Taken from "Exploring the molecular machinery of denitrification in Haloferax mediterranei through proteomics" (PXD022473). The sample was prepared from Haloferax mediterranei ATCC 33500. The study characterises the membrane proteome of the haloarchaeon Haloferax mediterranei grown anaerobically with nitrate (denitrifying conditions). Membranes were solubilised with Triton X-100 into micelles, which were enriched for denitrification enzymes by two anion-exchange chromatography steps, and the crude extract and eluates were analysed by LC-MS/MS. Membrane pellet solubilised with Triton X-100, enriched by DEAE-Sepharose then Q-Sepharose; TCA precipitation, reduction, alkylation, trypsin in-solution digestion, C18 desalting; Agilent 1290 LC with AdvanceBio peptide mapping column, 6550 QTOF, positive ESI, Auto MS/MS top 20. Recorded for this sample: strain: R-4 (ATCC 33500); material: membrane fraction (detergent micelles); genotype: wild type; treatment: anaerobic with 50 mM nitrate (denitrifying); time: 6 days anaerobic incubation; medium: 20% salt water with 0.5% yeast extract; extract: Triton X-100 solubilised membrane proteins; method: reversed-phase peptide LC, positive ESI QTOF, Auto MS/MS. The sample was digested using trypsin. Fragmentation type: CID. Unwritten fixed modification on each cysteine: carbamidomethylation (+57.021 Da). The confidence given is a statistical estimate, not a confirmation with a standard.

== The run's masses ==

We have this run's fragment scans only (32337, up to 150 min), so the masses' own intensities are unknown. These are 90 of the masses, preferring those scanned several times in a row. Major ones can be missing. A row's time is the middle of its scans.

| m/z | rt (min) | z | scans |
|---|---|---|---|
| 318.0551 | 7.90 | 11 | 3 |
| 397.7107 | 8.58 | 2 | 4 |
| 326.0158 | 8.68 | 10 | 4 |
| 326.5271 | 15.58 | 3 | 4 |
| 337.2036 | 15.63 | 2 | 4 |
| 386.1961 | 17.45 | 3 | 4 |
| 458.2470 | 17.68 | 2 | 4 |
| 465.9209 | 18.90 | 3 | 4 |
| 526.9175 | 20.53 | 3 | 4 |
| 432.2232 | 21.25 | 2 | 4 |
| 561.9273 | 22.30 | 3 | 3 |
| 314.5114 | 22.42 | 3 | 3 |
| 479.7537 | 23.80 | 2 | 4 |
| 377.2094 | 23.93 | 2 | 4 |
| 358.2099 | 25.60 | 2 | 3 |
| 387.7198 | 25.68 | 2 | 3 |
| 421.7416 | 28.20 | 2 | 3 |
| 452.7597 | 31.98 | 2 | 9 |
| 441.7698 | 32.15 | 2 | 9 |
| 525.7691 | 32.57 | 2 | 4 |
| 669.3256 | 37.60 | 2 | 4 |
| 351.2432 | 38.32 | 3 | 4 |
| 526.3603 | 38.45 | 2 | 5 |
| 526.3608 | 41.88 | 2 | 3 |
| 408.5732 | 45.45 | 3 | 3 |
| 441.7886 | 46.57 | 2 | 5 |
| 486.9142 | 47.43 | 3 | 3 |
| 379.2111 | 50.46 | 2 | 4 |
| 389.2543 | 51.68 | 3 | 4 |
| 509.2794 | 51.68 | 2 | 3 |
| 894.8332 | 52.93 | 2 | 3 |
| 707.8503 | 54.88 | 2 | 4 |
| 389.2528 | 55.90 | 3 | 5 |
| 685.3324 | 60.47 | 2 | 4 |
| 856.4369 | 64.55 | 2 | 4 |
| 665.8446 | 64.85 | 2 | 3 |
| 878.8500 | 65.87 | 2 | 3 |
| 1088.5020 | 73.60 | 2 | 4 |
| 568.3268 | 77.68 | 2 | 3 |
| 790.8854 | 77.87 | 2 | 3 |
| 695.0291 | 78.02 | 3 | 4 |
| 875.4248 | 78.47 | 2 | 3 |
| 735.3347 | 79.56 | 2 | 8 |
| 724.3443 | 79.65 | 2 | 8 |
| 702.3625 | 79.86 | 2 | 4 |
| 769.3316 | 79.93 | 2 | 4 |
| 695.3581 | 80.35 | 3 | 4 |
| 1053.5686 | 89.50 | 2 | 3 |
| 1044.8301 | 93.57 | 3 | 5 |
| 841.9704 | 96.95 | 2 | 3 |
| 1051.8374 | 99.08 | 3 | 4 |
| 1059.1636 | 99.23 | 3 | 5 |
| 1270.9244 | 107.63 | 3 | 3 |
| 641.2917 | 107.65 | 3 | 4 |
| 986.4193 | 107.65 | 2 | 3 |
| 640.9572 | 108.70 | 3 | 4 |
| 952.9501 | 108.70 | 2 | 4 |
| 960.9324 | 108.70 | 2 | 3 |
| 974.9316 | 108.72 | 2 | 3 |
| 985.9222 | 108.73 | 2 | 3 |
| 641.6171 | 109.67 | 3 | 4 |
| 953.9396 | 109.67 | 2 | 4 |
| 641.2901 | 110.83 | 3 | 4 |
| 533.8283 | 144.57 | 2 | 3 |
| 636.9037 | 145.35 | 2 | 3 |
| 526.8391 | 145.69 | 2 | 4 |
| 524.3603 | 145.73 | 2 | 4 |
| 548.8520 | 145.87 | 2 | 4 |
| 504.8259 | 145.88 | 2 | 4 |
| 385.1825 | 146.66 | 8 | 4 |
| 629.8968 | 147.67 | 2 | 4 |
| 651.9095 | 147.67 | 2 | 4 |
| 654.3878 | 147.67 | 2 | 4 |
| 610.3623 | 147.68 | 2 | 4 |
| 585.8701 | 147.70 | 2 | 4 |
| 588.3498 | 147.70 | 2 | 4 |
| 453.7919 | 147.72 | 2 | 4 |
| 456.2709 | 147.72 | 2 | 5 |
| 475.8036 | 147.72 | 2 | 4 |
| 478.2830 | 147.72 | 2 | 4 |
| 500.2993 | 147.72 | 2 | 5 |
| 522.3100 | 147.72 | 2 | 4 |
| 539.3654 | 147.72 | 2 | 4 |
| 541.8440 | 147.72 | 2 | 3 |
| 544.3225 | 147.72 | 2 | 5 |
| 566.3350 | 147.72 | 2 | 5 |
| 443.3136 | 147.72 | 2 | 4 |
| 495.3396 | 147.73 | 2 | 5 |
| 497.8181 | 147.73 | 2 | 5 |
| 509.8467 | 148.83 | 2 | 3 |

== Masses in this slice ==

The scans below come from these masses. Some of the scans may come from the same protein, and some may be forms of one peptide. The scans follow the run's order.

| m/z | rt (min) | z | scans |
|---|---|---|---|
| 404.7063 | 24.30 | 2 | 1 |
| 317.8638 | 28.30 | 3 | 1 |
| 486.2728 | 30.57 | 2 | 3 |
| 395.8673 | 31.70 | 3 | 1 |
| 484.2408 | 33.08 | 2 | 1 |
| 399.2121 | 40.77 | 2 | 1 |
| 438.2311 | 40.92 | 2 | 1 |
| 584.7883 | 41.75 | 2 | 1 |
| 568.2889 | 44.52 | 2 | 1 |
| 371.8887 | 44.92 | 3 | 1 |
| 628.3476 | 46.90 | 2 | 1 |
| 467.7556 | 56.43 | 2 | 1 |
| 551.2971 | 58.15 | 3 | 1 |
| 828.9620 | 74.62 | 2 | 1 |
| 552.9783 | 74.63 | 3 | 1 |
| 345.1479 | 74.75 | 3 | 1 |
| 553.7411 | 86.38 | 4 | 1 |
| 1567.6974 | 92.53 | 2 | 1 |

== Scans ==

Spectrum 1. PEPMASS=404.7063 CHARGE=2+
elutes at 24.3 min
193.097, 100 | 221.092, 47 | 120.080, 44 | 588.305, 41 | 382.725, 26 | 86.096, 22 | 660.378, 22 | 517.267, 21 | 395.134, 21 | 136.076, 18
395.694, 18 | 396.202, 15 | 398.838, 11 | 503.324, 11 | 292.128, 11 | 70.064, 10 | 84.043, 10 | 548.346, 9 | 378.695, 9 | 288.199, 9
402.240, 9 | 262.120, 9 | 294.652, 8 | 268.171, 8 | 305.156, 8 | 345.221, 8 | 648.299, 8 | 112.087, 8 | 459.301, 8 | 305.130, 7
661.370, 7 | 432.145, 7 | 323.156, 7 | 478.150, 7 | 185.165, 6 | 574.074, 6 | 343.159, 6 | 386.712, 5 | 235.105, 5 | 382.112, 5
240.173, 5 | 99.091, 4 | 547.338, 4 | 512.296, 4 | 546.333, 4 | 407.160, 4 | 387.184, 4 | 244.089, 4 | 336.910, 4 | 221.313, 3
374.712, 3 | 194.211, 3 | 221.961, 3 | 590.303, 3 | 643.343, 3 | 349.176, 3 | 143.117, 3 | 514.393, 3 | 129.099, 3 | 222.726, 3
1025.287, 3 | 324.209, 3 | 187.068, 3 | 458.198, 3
What each peak is:
m/z 86.10: imm. L/I
m/z 112.09: imm. R-NH3
m/z 136.08: imm. Y
m/z 193.10: a2
m/z 221.09: b2
m/z 235.11: internal YA
m/z 244.09: internal ADG
m/z 292.13: b3
m/z 294.65: y6++
m/z 343.16: internal DGLG
m/z 345.22: y3
m/z 395.69: parent-H2O++
m/z 402.24: y4
m/z 407.16: b4
m/z 517.27: y5
m/z 588.31: y6
Rank 1: GYADGLGR - 0.90

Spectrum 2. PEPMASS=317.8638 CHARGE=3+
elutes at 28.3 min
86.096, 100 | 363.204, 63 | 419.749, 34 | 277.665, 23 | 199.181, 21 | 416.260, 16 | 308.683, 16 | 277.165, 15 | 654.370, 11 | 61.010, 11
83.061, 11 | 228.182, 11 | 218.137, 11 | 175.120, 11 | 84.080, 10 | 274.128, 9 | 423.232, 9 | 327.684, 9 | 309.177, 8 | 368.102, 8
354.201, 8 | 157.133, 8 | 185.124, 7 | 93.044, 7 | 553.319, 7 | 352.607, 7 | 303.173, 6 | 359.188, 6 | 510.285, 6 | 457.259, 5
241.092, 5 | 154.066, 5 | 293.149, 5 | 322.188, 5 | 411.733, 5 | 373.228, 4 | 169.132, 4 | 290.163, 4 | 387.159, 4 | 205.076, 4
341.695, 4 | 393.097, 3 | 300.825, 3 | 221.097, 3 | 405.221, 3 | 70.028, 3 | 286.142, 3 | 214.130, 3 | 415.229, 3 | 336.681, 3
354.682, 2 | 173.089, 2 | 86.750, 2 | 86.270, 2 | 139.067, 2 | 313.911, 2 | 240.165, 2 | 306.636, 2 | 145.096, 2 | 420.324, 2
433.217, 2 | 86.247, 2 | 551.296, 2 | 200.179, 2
What each peak is:
m/z 86.10: imm. L/I
m/z 175.12: y1
m/z 199.18: a2
m/z 277.17: y4++
m/z 303.17: y2
m/z 327.68: y5++
m/z 354.20: y6-H2O++
m/z 363.20: y6++
m/z 416.26: y3
m/z 419.75: y7++
m/z 423.23: internal LATH
m/z 553.32: y4
m/z 654.37: y5
Rank 1: LLATHLQR - 0.99

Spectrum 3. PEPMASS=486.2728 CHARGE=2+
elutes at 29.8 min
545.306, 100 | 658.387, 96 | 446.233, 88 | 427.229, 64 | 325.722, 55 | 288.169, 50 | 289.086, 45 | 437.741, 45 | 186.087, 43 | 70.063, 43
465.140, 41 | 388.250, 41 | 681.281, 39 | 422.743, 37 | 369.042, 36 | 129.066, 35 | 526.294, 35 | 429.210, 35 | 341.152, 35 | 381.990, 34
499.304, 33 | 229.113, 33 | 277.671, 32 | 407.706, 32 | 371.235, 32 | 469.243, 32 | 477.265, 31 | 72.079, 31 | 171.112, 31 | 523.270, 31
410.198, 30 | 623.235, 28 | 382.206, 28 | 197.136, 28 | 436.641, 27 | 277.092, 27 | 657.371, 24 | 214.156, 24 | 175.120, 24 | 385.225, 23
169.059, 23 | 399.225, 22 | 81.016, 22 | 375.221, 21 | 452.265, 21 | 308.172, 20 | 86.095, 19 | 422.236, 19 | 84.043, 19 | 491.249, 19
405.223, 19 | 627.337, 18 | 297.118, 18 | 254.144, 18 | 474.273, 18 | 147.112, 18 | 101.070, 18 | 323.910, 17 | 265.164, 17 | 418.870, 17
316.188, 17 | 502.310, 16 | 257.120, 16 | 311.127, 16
What each peak is:
m/z 72.08: imm. V
m/z 84.04: imm. E-H2O
m/z 86.10: imm. L/I
m/z 101.07: a2
m/z 129.07: b2
m/z 175.12: y1
m/z 186.09: b3
m/z 297.12: b4-NH3
m/z 410.20: b5-NH3
m/z 422.24: y8++
m/z 427.23: b5
m/z 429.21: y4-NH3
m/z 446.23: y4
m/z 477.27: parent-H2O++
m/z 526.29: b6
m/z 545.31: y5
m/z 658.39: y6
Rank 1: GAGQLVEAAR - 0.90

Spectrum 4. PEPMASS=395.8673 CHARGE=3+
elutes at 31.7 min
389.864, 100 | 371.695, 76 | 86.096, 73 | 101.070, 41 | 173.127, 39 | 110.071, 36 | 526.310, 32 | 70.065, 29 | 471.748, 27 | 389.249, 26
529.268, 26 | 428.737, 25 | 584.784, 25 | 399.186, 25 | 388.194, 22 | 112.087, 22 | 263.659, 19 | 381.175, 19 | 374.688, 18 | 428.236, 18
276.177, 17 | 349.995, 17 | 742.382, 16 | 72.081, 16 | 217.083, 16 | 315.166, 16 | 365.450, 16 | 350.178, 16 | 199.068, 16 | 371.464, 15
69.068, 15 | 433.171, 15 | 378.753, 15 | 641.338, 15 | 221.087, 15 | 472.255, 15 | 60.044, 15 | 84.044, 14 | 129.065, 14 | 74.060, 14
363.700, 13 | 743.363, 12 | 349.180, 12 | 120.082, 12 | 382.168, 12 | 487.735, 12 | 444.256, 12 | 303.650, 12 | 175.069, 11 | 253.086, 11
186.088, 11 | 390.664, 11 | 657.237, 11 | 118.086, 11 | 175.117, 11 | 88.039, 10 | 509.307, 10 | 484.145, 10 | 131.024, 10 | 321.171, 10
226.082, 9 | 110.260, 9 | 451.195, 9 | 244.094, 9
What each peak is:
m/z 60.04: imm. S
m/z 74.06: imm. T
m/z 84.04: imm. Q-NH3
m/z 86.10: imm. L/I
m/z 88.04: imm. D
m/z 101.07: a1
m/z 110.07: imm. H
m/z 112.09: imm. R-NH3
m/z 175.12: y1
m/z 217.08: internal TD
m/z 226.08: b2-H2O
m/z 244.09: b2
m/z 263.66: y4++
m/z 321.17: y5++
m/z 371.70: y6++
m/z 389.25: y3
m/z 389.86: parent-H2O+++
m/z 390.66: b7-NH3++
m/z 428.24: y7++
m/z 471.75: y8++
m/z 526.31: y4
m/z 529.27: y9++
m/z 641.34: y5
m/z 742.38: y6
Rank 1: QDSITDHLTR - 0.99

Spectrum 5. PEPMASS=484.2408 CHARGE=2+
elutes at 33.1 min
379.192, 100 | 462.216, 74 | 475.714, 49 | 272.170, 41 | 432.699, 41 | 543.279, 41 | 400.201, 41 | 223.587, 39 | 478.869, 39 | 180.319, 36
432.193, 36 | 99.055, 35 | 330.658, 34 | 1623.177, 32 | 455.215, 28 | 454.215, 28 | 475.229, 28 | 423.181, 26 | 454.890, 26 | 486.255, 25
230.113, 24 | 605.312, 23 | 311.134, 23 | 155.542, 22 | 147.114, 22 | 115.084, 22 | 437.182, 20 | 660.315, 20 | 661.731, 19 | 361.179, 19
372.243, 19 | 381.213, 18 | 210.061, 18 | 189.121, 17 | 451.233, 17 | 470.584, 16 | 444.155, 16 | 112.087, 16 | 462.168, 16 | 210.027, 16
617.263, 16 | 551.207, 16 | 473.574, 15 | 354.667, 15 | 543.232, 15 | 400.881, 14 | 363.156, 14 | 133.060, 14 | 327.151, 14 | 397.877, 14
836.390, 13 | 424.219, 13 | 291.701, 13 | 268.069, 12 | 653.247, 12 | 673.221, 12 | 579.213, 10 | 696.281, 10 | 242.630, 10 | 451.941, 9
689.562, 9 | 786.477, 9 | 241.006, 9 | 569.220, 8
What each peak is: -
Rank 1: no peptide assigned

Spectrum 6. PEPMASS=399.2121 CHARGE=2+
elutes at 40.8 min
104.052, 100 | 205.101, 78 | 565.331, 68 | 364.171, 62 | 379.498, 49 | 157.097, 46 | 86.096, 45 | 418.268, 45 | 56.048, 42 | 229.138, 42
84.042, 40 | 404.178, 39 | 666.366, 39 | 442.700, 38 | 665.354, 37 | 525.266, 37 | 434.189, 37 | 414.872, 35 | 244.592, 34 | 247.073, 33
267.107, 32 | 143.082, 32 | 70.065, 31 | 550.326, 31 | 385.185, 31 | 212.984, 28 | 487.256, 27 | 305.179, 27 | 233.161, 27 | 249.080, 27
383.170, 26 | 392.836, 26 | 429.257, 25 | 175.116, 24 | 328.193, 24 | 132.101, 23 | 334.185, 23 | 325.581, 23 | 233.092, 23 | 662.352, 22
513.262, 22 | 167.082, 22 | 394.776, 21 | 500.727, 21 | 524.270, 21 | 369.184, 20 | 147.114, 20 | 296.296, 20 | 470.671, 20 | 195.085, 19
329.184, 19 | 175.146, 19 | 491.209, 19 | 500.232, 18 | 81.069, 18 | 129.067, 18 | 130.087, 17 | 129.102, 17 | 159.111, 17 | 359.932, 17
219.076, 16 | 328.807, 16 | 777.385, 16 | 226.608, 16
What each peak is:
m/z 86.10: imm. L/I
m/z 104.05: imm. M
m/z 129.10: y1-H2O
m/z 130.09: y1-NH3
m/z 147.11: y1
m/z 205.10: a2
m/z 233.09: b2
m/z 305.18: y3
m/z 418.27: y4
m/z 565.33: y5
Rank 1: TMFLASK - 0.90

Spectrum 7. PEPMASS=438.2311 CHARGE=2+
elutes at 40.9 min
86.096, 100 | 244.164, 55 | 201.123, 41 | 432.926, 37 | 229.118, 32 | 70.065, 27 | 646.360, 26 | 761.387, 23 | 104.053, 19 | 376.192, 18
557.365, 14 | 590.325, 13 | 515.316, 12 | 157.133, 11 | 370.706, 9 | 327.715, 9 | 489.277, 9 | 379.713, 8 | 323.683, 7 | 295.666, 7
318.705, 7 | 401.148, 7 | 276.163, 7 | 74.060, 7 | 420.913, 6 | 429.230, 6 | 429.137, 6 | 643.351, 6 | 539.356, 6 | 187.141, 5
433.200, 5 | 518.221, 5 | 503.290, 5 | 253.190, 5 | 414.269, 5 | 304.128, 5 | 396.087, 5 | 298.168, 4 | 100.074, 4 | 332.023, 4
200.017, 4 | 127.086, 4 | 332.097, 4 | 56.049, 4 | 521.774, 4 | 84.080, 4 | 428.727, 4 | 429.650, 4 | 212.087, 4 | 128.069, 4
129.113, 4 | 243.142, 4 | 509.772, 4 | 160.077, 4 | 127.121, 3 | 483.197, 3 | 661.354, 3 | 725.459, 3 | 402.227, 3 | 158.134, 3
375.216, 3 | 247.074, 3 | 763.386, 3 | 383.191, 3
What each peak is: -
Rank 1: no peptide assigned

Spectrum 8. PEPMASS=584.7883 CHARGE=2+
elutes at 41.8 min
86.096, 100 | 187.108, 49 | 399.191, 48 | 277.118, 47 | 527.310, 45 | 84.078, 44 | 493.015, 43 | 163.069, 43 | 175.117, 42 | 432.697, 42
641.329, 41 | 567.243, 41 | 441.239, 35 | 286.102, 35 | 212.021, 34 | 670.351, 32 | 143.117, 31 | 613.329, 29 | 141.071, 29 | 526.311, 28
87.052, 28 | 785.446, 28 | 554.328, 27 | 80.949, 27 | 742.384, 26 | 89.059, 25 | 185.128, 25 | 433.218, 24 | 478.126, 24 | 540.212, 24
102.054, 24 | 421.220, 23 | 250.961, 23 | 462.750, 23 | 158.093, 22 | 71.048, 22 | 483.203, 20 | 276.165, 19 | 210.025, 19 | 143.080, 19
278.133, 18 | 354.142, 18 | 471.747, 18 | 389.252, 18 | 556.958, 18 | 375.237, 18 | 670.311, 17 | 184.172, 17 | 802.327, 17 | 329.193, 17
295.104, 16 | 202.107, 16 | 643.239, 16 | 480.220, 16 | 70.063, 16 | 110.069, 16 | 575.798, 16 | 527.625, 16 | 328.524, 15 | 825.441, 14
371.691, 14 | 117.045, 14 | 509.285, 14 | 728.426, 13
Relative to scan 4, the neutral mass is about 17.02 Da lighter. Shared peaks include that scan's y1, y3, y4, y5, y6, y6++ and y8++.
What each peak is:
m/z 86.10: imm. L/I
m/z 110.07: imm. H
m/z 158.09: y1-NH3
m/z 175.12: y1
m/z 276.17: y2
m/z 286.10: a3
m/z 371.69: y6++
m/z 389.25: y3
m/z 462.75: y8-H2O++
m/z 471.75: y8++
m/z 509.29: y4-NH3
m/z 526.31: y4
m/z 641.33: y5
m/z 742.38: y6
Rank 1: (-17.03)-QDSITDHLTR - 0.90

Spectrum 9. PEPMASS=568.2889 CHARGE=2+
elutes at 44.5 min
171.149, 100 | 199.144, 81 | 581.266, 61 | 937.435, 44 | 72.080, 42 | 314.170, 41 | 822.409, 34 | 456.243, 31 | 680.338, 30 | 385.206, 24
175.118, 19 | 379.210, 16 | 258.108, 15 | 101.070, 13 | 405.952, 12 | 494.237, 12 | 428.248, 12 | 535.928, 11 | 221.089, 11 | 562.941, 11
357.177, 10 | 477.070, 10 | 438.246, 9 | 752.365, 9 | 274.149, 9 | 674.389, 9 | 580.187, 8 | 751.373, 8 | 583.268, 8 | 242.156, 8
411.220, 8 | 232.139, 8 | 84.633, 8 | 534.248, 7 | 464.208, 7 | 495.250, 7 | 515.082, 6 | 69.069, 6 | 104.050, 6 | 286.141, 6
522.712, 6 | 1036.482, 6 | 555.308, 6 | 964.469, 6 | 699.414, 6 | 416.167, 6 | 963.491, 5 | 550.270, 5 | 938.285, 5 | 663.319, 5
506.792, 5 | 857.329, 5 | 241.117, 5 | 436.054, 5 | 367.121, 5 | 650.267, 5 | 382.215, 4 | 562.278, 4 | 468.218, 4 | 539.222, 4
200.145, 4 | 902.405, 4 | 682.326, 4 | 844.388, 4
What each peak is:
m/z 72.08: imm. V
m/z 171.15: a2
m/z 175.12: y1
m/z 199.14: b2
m/z 232.14: y2
m/z 258.11: internal DAA
m/z 286.14: internal VDA
m/z 314.17: b3
m/z 357.18: internal VDAA
m/z 379.21: y3
m/z 385.21: b4
m/z 428.25: a5
m/z 456.24: b5
m/z 494.24: y4
m/z 555.31: b6
m/z 581.27: y5
m/z 663.32: y6-NH3
m/z 680.34: y6
m/z 751.37: y7
m/z 822.41: y8
m/z 937.44: y9
Rank 1: VVDAAVSDFGR - 0.99

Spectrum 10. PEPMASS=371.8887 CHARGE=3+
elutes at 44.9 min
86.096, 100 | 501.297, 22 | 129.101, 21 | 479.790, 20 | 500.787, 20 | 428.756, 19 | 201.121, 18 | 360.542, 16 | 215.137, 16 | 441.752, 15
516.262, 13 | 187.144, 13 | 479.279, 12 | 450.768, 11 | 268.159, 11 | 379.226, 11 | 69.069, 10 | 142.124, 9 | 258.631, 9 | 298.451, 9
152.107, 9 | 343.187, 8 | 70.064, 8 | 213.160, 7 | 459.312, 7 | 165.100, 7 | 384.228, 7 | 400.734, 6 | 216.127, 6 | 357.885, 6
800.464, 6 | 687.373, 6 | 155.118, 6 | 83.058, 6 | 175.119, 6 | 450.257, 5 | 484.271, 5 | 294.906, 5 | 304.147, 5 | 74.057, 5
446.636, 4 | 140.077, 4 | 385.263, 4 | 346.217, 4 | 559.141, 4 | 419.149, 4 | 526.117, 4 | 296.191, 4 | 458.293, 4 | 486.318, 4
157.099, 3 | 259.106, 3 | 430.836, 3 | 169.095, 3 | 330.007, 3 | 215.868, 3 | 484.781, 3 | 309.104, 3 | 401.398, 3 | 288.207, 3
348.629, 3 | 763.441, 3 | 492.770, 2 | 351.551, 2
What each peak is:
m/z 86.10: imm. L/I
m/z 175.12: y1
m/z 187.14: a2
m/z 215.14: b2
m/z 296.19: b3-H2O
m/z 400.73: y6++
m/z 441.75: y7-NH3++
m/z 450.26: y7++
m/z 500.79: y8++
m/z 516.26: y4
m/z 687.37: y5
m/z 800.46: y6
Rank 1: ITVLK(+43.01)HGFR - 0.90

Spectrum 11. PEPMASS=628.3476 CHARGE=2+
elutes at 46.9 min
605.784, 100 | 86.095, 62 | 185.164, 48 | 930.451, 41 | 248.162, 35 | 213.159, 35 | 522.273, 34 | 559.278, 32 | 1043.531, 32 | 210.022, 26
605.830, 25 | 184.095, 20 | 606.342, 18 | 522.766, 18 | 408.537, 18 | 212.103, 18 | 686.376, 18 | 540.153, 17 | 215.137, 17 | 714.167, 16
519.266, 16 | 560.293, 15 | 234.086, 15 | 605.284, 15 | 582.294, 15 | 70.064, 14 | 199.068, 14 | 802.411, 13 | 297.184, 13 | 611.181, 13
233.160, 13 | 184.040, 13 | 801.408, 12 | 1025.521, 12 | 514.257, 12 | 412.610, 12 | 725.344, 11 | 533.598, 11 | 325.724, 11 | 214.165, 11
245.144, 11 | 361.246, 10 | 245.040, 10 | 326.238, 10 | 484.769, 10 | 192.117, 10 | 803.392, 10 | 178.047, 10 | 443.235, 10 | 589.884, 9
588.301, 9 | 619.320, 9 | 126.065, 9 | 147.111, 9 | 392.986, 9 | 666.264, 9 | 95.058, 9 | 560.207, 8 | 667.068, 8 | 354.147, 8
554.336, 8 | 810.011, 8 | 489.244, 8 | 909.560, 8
What each peak is:
m/z 70.06: imm. P
m/z 86.10: imm. L/I
m/z 147.11: y1
m/z 185.16: a2
m/z 212.10: internal GPG
m/z 213.16: b2
m/z 248.16: y2
m/z 326.24: b3
m/z 361.25: y3
m/z 522.27: y10++
m/z 554.34: y6-H2O
m/z 686.38: y7
m/z 801.41: y8
m/z 930.45: y9
m/z 1025.52: y10-H2O
m/z 1043.53: y10
Rank 1: LVIEDNGPGITK - 0.99

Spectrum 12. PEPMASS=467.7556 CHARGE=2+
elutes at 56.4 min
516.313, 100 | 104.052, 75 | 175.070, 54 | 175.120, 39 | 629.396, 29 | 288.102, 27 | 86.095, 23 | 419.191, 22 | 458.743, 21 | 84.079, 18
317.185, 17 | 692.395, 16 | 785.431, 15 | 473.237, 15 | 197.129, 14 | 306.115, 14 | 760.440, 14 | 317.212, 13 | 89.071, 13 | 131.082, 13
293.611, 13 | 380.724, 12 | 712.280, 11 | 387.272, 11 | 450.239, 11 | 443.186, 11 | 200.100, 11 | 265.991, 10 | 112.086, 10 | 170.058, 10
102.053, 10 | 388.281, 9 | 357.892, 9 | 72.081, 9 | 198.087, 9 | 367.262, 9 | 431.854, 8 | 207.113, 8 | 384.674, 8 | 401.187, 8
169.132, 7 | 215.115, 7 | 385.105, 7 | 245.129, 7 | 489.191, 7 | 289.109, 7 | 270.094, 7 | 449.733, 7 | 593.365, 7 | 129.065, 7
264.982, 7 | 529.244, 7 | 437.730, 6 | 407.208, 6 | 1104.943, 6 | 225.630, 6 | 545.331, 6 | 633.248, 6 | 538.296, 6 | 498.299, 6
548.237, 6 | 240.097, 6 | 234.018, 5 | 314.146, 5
What each peak is:
m/z 72.08: imm. V
m/z 86.10: imm. L/I
m/z 104.05: imm. M
m/z 112.09: imm. R-NH3
m/z 175.07: b2
m/z 175.12: y1
m/z 288.10: b3-H2O
m/z 306.12: b3
m/z 380.72: y6++
m/z 387.27: y3
m/z 401.19: b4-H2O
m/z 419.19: b4
m/z 458.74: parent-H2O++
m/z 498.30: y4-H2O
m/z 516.31: y4
m/z 548.24: b5
m/z 629.40: y5
m/z 760.44: y6
Rank 1: SSMLEVIR - 0.99

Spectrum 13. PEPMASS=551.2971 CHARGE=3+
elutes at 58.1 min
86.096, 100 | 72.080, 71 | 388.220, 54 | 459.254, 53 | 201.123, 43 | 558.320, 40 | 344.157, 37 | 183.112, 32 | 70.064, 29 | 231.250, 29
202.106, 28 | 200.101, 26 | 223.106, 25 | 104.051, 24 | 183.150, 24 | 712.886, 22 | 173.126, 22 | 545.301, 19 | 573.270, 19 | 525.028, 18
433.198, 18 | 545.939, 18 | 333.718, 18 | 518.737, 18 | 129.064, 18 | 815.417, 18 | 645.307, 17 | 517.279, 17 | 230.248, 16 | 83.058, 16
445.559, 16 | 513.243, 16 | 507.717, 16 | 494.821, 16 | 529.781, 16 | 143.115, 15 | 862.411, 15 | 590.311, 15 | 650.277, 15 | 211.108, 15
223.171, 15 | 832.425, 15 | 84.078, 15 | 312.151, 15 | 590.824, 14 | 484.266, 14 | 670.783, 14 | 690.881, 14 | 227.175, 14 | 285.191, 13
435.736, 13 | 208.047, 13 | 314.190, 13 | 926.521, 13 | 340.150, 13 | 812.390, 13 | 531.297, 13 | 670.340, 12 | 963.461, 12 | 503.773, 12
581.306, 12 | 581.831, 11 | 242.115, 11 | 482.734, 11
What each peak is:
m/z 70.06: imm. P
m/z 72.08: imm. V
m/z 86.10: imm. L/I
m/z 129.06: b2
m/z 200.10: b3
m/z 484.27: y4
m/z 590.31: y11++
m/z 670.34: y12++
m/z 812.39: b8
Rank 1: AGALCEPLSVGIHATR - 0.85

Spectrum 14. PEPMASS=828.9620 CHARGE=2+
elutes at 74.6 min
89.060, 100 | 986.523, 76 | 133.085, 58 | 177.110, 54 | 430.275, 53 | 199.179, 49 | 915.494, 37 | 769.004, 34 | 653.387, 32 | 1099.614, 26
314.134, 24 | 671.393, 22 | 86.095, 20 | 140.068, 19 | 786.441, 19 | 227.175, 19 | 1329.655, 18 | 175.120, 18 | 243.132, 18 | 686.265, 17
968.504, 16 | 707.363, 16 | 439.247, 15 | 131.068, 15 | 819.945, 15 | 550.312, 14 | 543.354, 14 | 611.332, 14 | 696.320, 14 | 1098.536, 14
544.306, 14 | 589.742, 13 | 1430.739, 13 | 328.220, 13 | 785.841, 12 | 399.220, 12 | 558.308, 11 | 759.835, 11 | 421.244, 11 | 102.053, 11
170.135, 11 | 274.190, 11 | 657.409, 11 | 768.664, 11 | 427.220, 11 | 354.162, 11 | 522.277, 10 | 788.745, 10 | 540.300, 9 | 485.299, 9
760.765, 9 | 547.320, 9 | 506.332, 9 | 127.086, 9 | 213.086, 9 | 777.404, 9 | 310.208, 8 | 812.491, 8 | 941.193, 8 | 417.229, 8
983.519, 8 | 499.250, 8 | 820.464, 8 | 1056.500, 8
What each peak is:
m/z 86.10: imm. L/I
m/z 175.12: y1
m/z 199.18: a2
m/z 227.18: b2
m/z 274.19: y2
m/z 310.21: b3-H2O
m/z 328.22: b3
m/z 430.28: y4
m/z 439.25: b4-H2O
m/z 540.30: b5-H2O
m/z 543.35: y5
m/z 550.31: y10++
m/z 558.31: b5
m/z 653.39: b6-H2O
m/z 657.41: y6
m/z 671.39: b6
m/z 707.36: y13-NH3++
m/z 786.44: y7
m/z 819.95: parent-H2O++
m/z 820.46: parent-NH3++
m/z 915.49: y8
m/z 968.50: y9-H2O
m/z 986.52: y9
m/z 1099.61: y10
m/z 1430.74: y13
Rank 1: LLTETIAEENLGVVR - 0.99

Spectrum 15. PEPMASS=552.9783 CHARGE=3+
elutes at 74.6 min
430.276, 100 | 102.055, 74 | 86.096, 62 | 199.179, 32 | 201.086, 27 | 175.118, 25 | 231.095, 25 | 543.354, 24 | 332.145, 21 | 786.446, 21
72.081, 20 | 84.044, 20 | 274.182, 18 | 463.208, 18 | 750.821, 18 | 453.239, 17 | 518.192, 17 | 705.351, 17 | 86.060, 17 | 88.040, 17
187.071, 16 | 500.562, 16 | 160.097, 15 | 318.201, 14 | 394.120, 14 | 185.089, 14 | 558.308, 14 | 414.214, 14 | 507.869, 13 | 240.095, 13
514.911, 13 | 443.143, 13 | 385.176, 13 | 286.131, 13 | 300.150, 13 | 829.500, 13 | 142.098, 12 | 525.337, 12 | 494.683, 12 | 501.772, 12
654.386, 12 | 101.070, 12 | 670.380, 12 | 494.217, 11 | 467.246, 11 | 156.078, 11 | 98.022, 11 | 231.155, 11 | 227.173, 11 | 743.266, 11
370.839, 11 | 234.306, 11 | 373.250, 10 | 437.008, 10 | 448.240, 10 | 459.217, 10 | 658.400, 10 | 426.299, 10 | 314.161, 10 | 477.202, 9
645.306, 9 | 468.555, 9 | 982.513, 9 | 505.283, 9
The same neutral mass as scan 14, at another charge and at about the same time. Recurring here: that scan's b2, b5, y1, y2, y4, y5 and y7.
What each peak is:
m/z 72.08: imm. V
m/z 84.04: imm. E-H2O
m/z 86.10: imm. L/I
m/z 102.06: imm. E
m/z 175.12: y1
m/z 199.18: a2
m/z 227.17: b2
m/z 274.18: y2
m/z 332.15: internal TET
m/z 373.25: y3
m/z 430.28: y4
m/z 543.35: y5
m/z 558.31: b5
m/z 786.45: y7
m/z 982.51: b9-H2O
Rank 1: LLTETIAEENLGVVR - 0.99

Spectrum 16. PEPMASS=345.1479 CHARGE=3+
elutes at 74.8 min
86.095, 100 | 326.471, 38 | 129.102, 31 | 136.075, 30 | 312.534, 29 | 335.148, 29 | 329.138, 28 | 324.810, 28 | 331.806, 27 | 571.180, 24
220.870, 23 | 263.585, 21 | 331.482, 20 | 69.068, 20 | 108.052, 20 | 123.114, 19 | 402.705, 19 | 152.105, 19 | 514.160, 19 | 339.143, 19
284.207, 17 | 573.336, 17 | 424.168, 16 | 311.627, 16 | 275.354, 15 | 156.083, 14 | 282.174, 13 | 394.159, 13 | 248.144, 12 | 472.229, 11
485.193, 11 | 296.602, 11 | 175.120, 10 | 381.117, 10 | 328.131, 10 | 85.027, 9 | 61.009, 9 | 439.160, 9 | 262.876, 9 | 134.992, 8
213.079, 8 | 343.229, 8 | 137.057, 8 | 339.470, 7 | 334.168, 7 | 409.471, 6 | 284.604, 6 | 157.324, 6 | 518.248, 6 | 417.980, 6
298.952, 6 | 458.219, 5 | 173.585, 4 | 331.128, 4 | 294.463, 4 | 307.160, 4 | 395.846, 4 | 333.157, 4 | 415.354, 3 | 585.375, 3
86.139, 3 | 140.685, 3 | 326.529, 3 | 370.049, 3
What each peak is: -
Rank 1: no confident match

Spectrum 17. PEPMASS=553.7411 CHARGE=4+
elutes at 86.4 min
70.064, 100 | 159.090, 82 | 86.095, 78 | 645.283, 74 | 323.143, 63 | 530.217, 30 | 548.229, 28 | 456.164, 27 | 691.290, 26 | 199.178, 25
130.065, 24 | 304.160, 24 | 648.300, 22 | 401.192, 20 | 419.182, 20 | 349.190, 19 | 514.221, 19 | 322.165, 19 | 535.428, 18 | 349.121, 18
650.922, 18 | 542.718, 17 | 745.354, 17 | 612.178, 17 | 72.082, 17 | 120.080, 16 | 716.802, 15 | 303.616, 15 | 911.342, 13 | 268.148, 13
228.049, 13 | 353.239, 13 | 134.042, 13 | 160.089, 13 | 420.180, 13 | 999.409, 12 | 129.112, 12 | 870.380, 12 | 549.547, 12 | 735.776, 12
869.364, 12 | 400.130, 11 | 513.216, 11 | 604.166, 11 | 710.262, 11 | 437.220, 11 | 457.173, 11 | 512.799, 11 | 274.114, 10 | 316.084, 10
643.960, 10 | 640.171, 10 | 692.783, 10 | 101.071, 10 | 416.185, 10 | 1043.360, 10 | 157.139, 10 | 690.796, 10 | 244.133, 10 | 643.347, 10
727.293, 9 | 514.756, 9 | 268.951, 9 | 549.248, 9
What each peak is:
m/z 70.06: imm. P
m/z 86.10: imm. L/I
m/z 120.08: imm. F
m/z 129.11: imm. R
m/z 304.16: y2
m/z 323.14: y5++
m/z 419.18: y3
m/z 530.22: y4-H2O
m/z 548.23: y4
m/z 645.28: y5
Rank 1: DELEAFAEEGFESIPEDER - 0.60

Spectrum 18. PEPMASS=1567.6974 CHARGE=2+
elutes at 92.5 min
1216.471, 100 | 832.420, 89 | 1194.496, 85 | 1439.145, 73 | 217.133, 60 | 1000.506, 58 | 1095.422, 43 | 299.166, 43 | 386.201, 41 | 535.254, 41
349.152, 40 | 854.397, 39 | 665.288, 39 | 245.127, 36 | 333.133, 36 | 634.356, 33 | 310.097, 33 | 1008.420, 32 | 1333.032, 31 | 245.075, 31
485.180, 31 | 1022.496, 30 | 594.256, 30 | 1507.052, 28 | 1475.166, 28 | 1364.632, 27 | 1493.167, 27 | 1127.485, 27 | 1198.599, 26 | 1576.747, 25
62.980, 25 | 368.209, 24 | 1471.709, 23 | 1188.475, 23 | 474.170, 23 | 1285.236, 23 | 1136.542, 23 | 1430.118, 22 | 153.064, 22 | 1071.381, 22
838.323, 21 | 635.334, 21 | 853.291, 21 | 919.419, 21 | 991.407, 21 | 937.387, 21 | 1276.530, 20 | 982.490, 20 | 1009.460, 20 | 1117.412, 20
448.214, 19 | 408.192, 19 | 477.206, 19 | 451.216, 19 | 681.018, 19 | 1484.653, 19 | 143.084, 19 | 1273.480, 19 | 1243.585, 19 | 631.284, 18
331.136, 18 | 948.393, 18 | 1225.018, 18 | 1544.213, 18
What each peak is: -
Rank 1: no reliable match

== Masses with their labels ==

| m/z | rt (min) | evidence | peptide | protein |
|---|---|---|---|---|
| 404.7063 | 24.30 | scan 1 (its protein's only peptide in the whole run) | GYADGLGR | DUF4013 domain-containing protein (I3R8I5) (rests on one peptide) |
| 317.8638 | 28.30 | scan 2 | LLATHLQR | hemC |
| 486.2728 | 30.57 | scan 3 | GAGQLVEAAR | hemC |
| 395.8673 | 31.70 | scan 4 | QDSITDHLTR | dppB |
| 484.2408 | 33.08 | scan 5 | unlabelled | - |
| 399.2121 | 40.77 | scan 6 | TMFLASK | ywfD1 |
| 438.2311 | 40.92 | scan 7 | unlabelled | - |
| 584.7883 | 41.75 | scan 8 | (-17.03)-QDSITDHLTR | dppB |
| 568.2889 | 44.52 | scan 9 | VVDAAVSDFGR | ywfD1 |
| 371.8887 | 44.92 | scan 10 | ITVLK(+43.01)HGFR | dppB |
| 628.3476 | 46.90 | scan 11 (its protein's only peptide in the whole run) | LVIEDNGPGITK | top6B (rests on one peptide) |
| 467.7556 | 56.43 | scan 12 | SSMLEVIR | dppB |
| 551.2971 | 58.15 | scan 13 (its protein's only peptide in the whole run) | AGALCEPLSVGIHATR | L-threonine 3-dehydrogenase (M0IP87) (rests on one peptide) |
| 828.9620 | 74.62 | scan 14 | LLTETIAEENLGVVR | ywfD1 |
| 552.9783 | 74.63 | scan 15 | LLTETIAEENLGVVR | ywfD1 |
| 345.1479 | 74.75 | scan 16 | unlabelled | - |
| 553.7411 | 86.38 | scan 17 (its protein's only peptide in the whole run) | DELEAFAEEGFESIPEDER (uncertain) | nasD, if the peptide is right (rests on one peptide) |
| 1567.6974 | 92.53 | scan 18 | unlabelled | - |

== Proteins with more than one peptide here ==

- Scans 2 and 3: 2 peptides of Hydroxymethylbilane synthase (hemC, I3R0S0). These scans cover residues 157-164 and 350-359 of its 365 residues.
- Scans 4, 8, 10 and 12: 3 peptides of ABC transporter permease (dppB, I3R271). These scans cover residues 128-137, 228-235 and 251-259 of its 339 residues.
- Scans 6, 9, 14 and 15: 3 peptides of Glucose 1-dehydrogenase (ywfD1, I3R7E8). These scans cover residues 72-82, 117-123 and 163-177 of its 235 residues.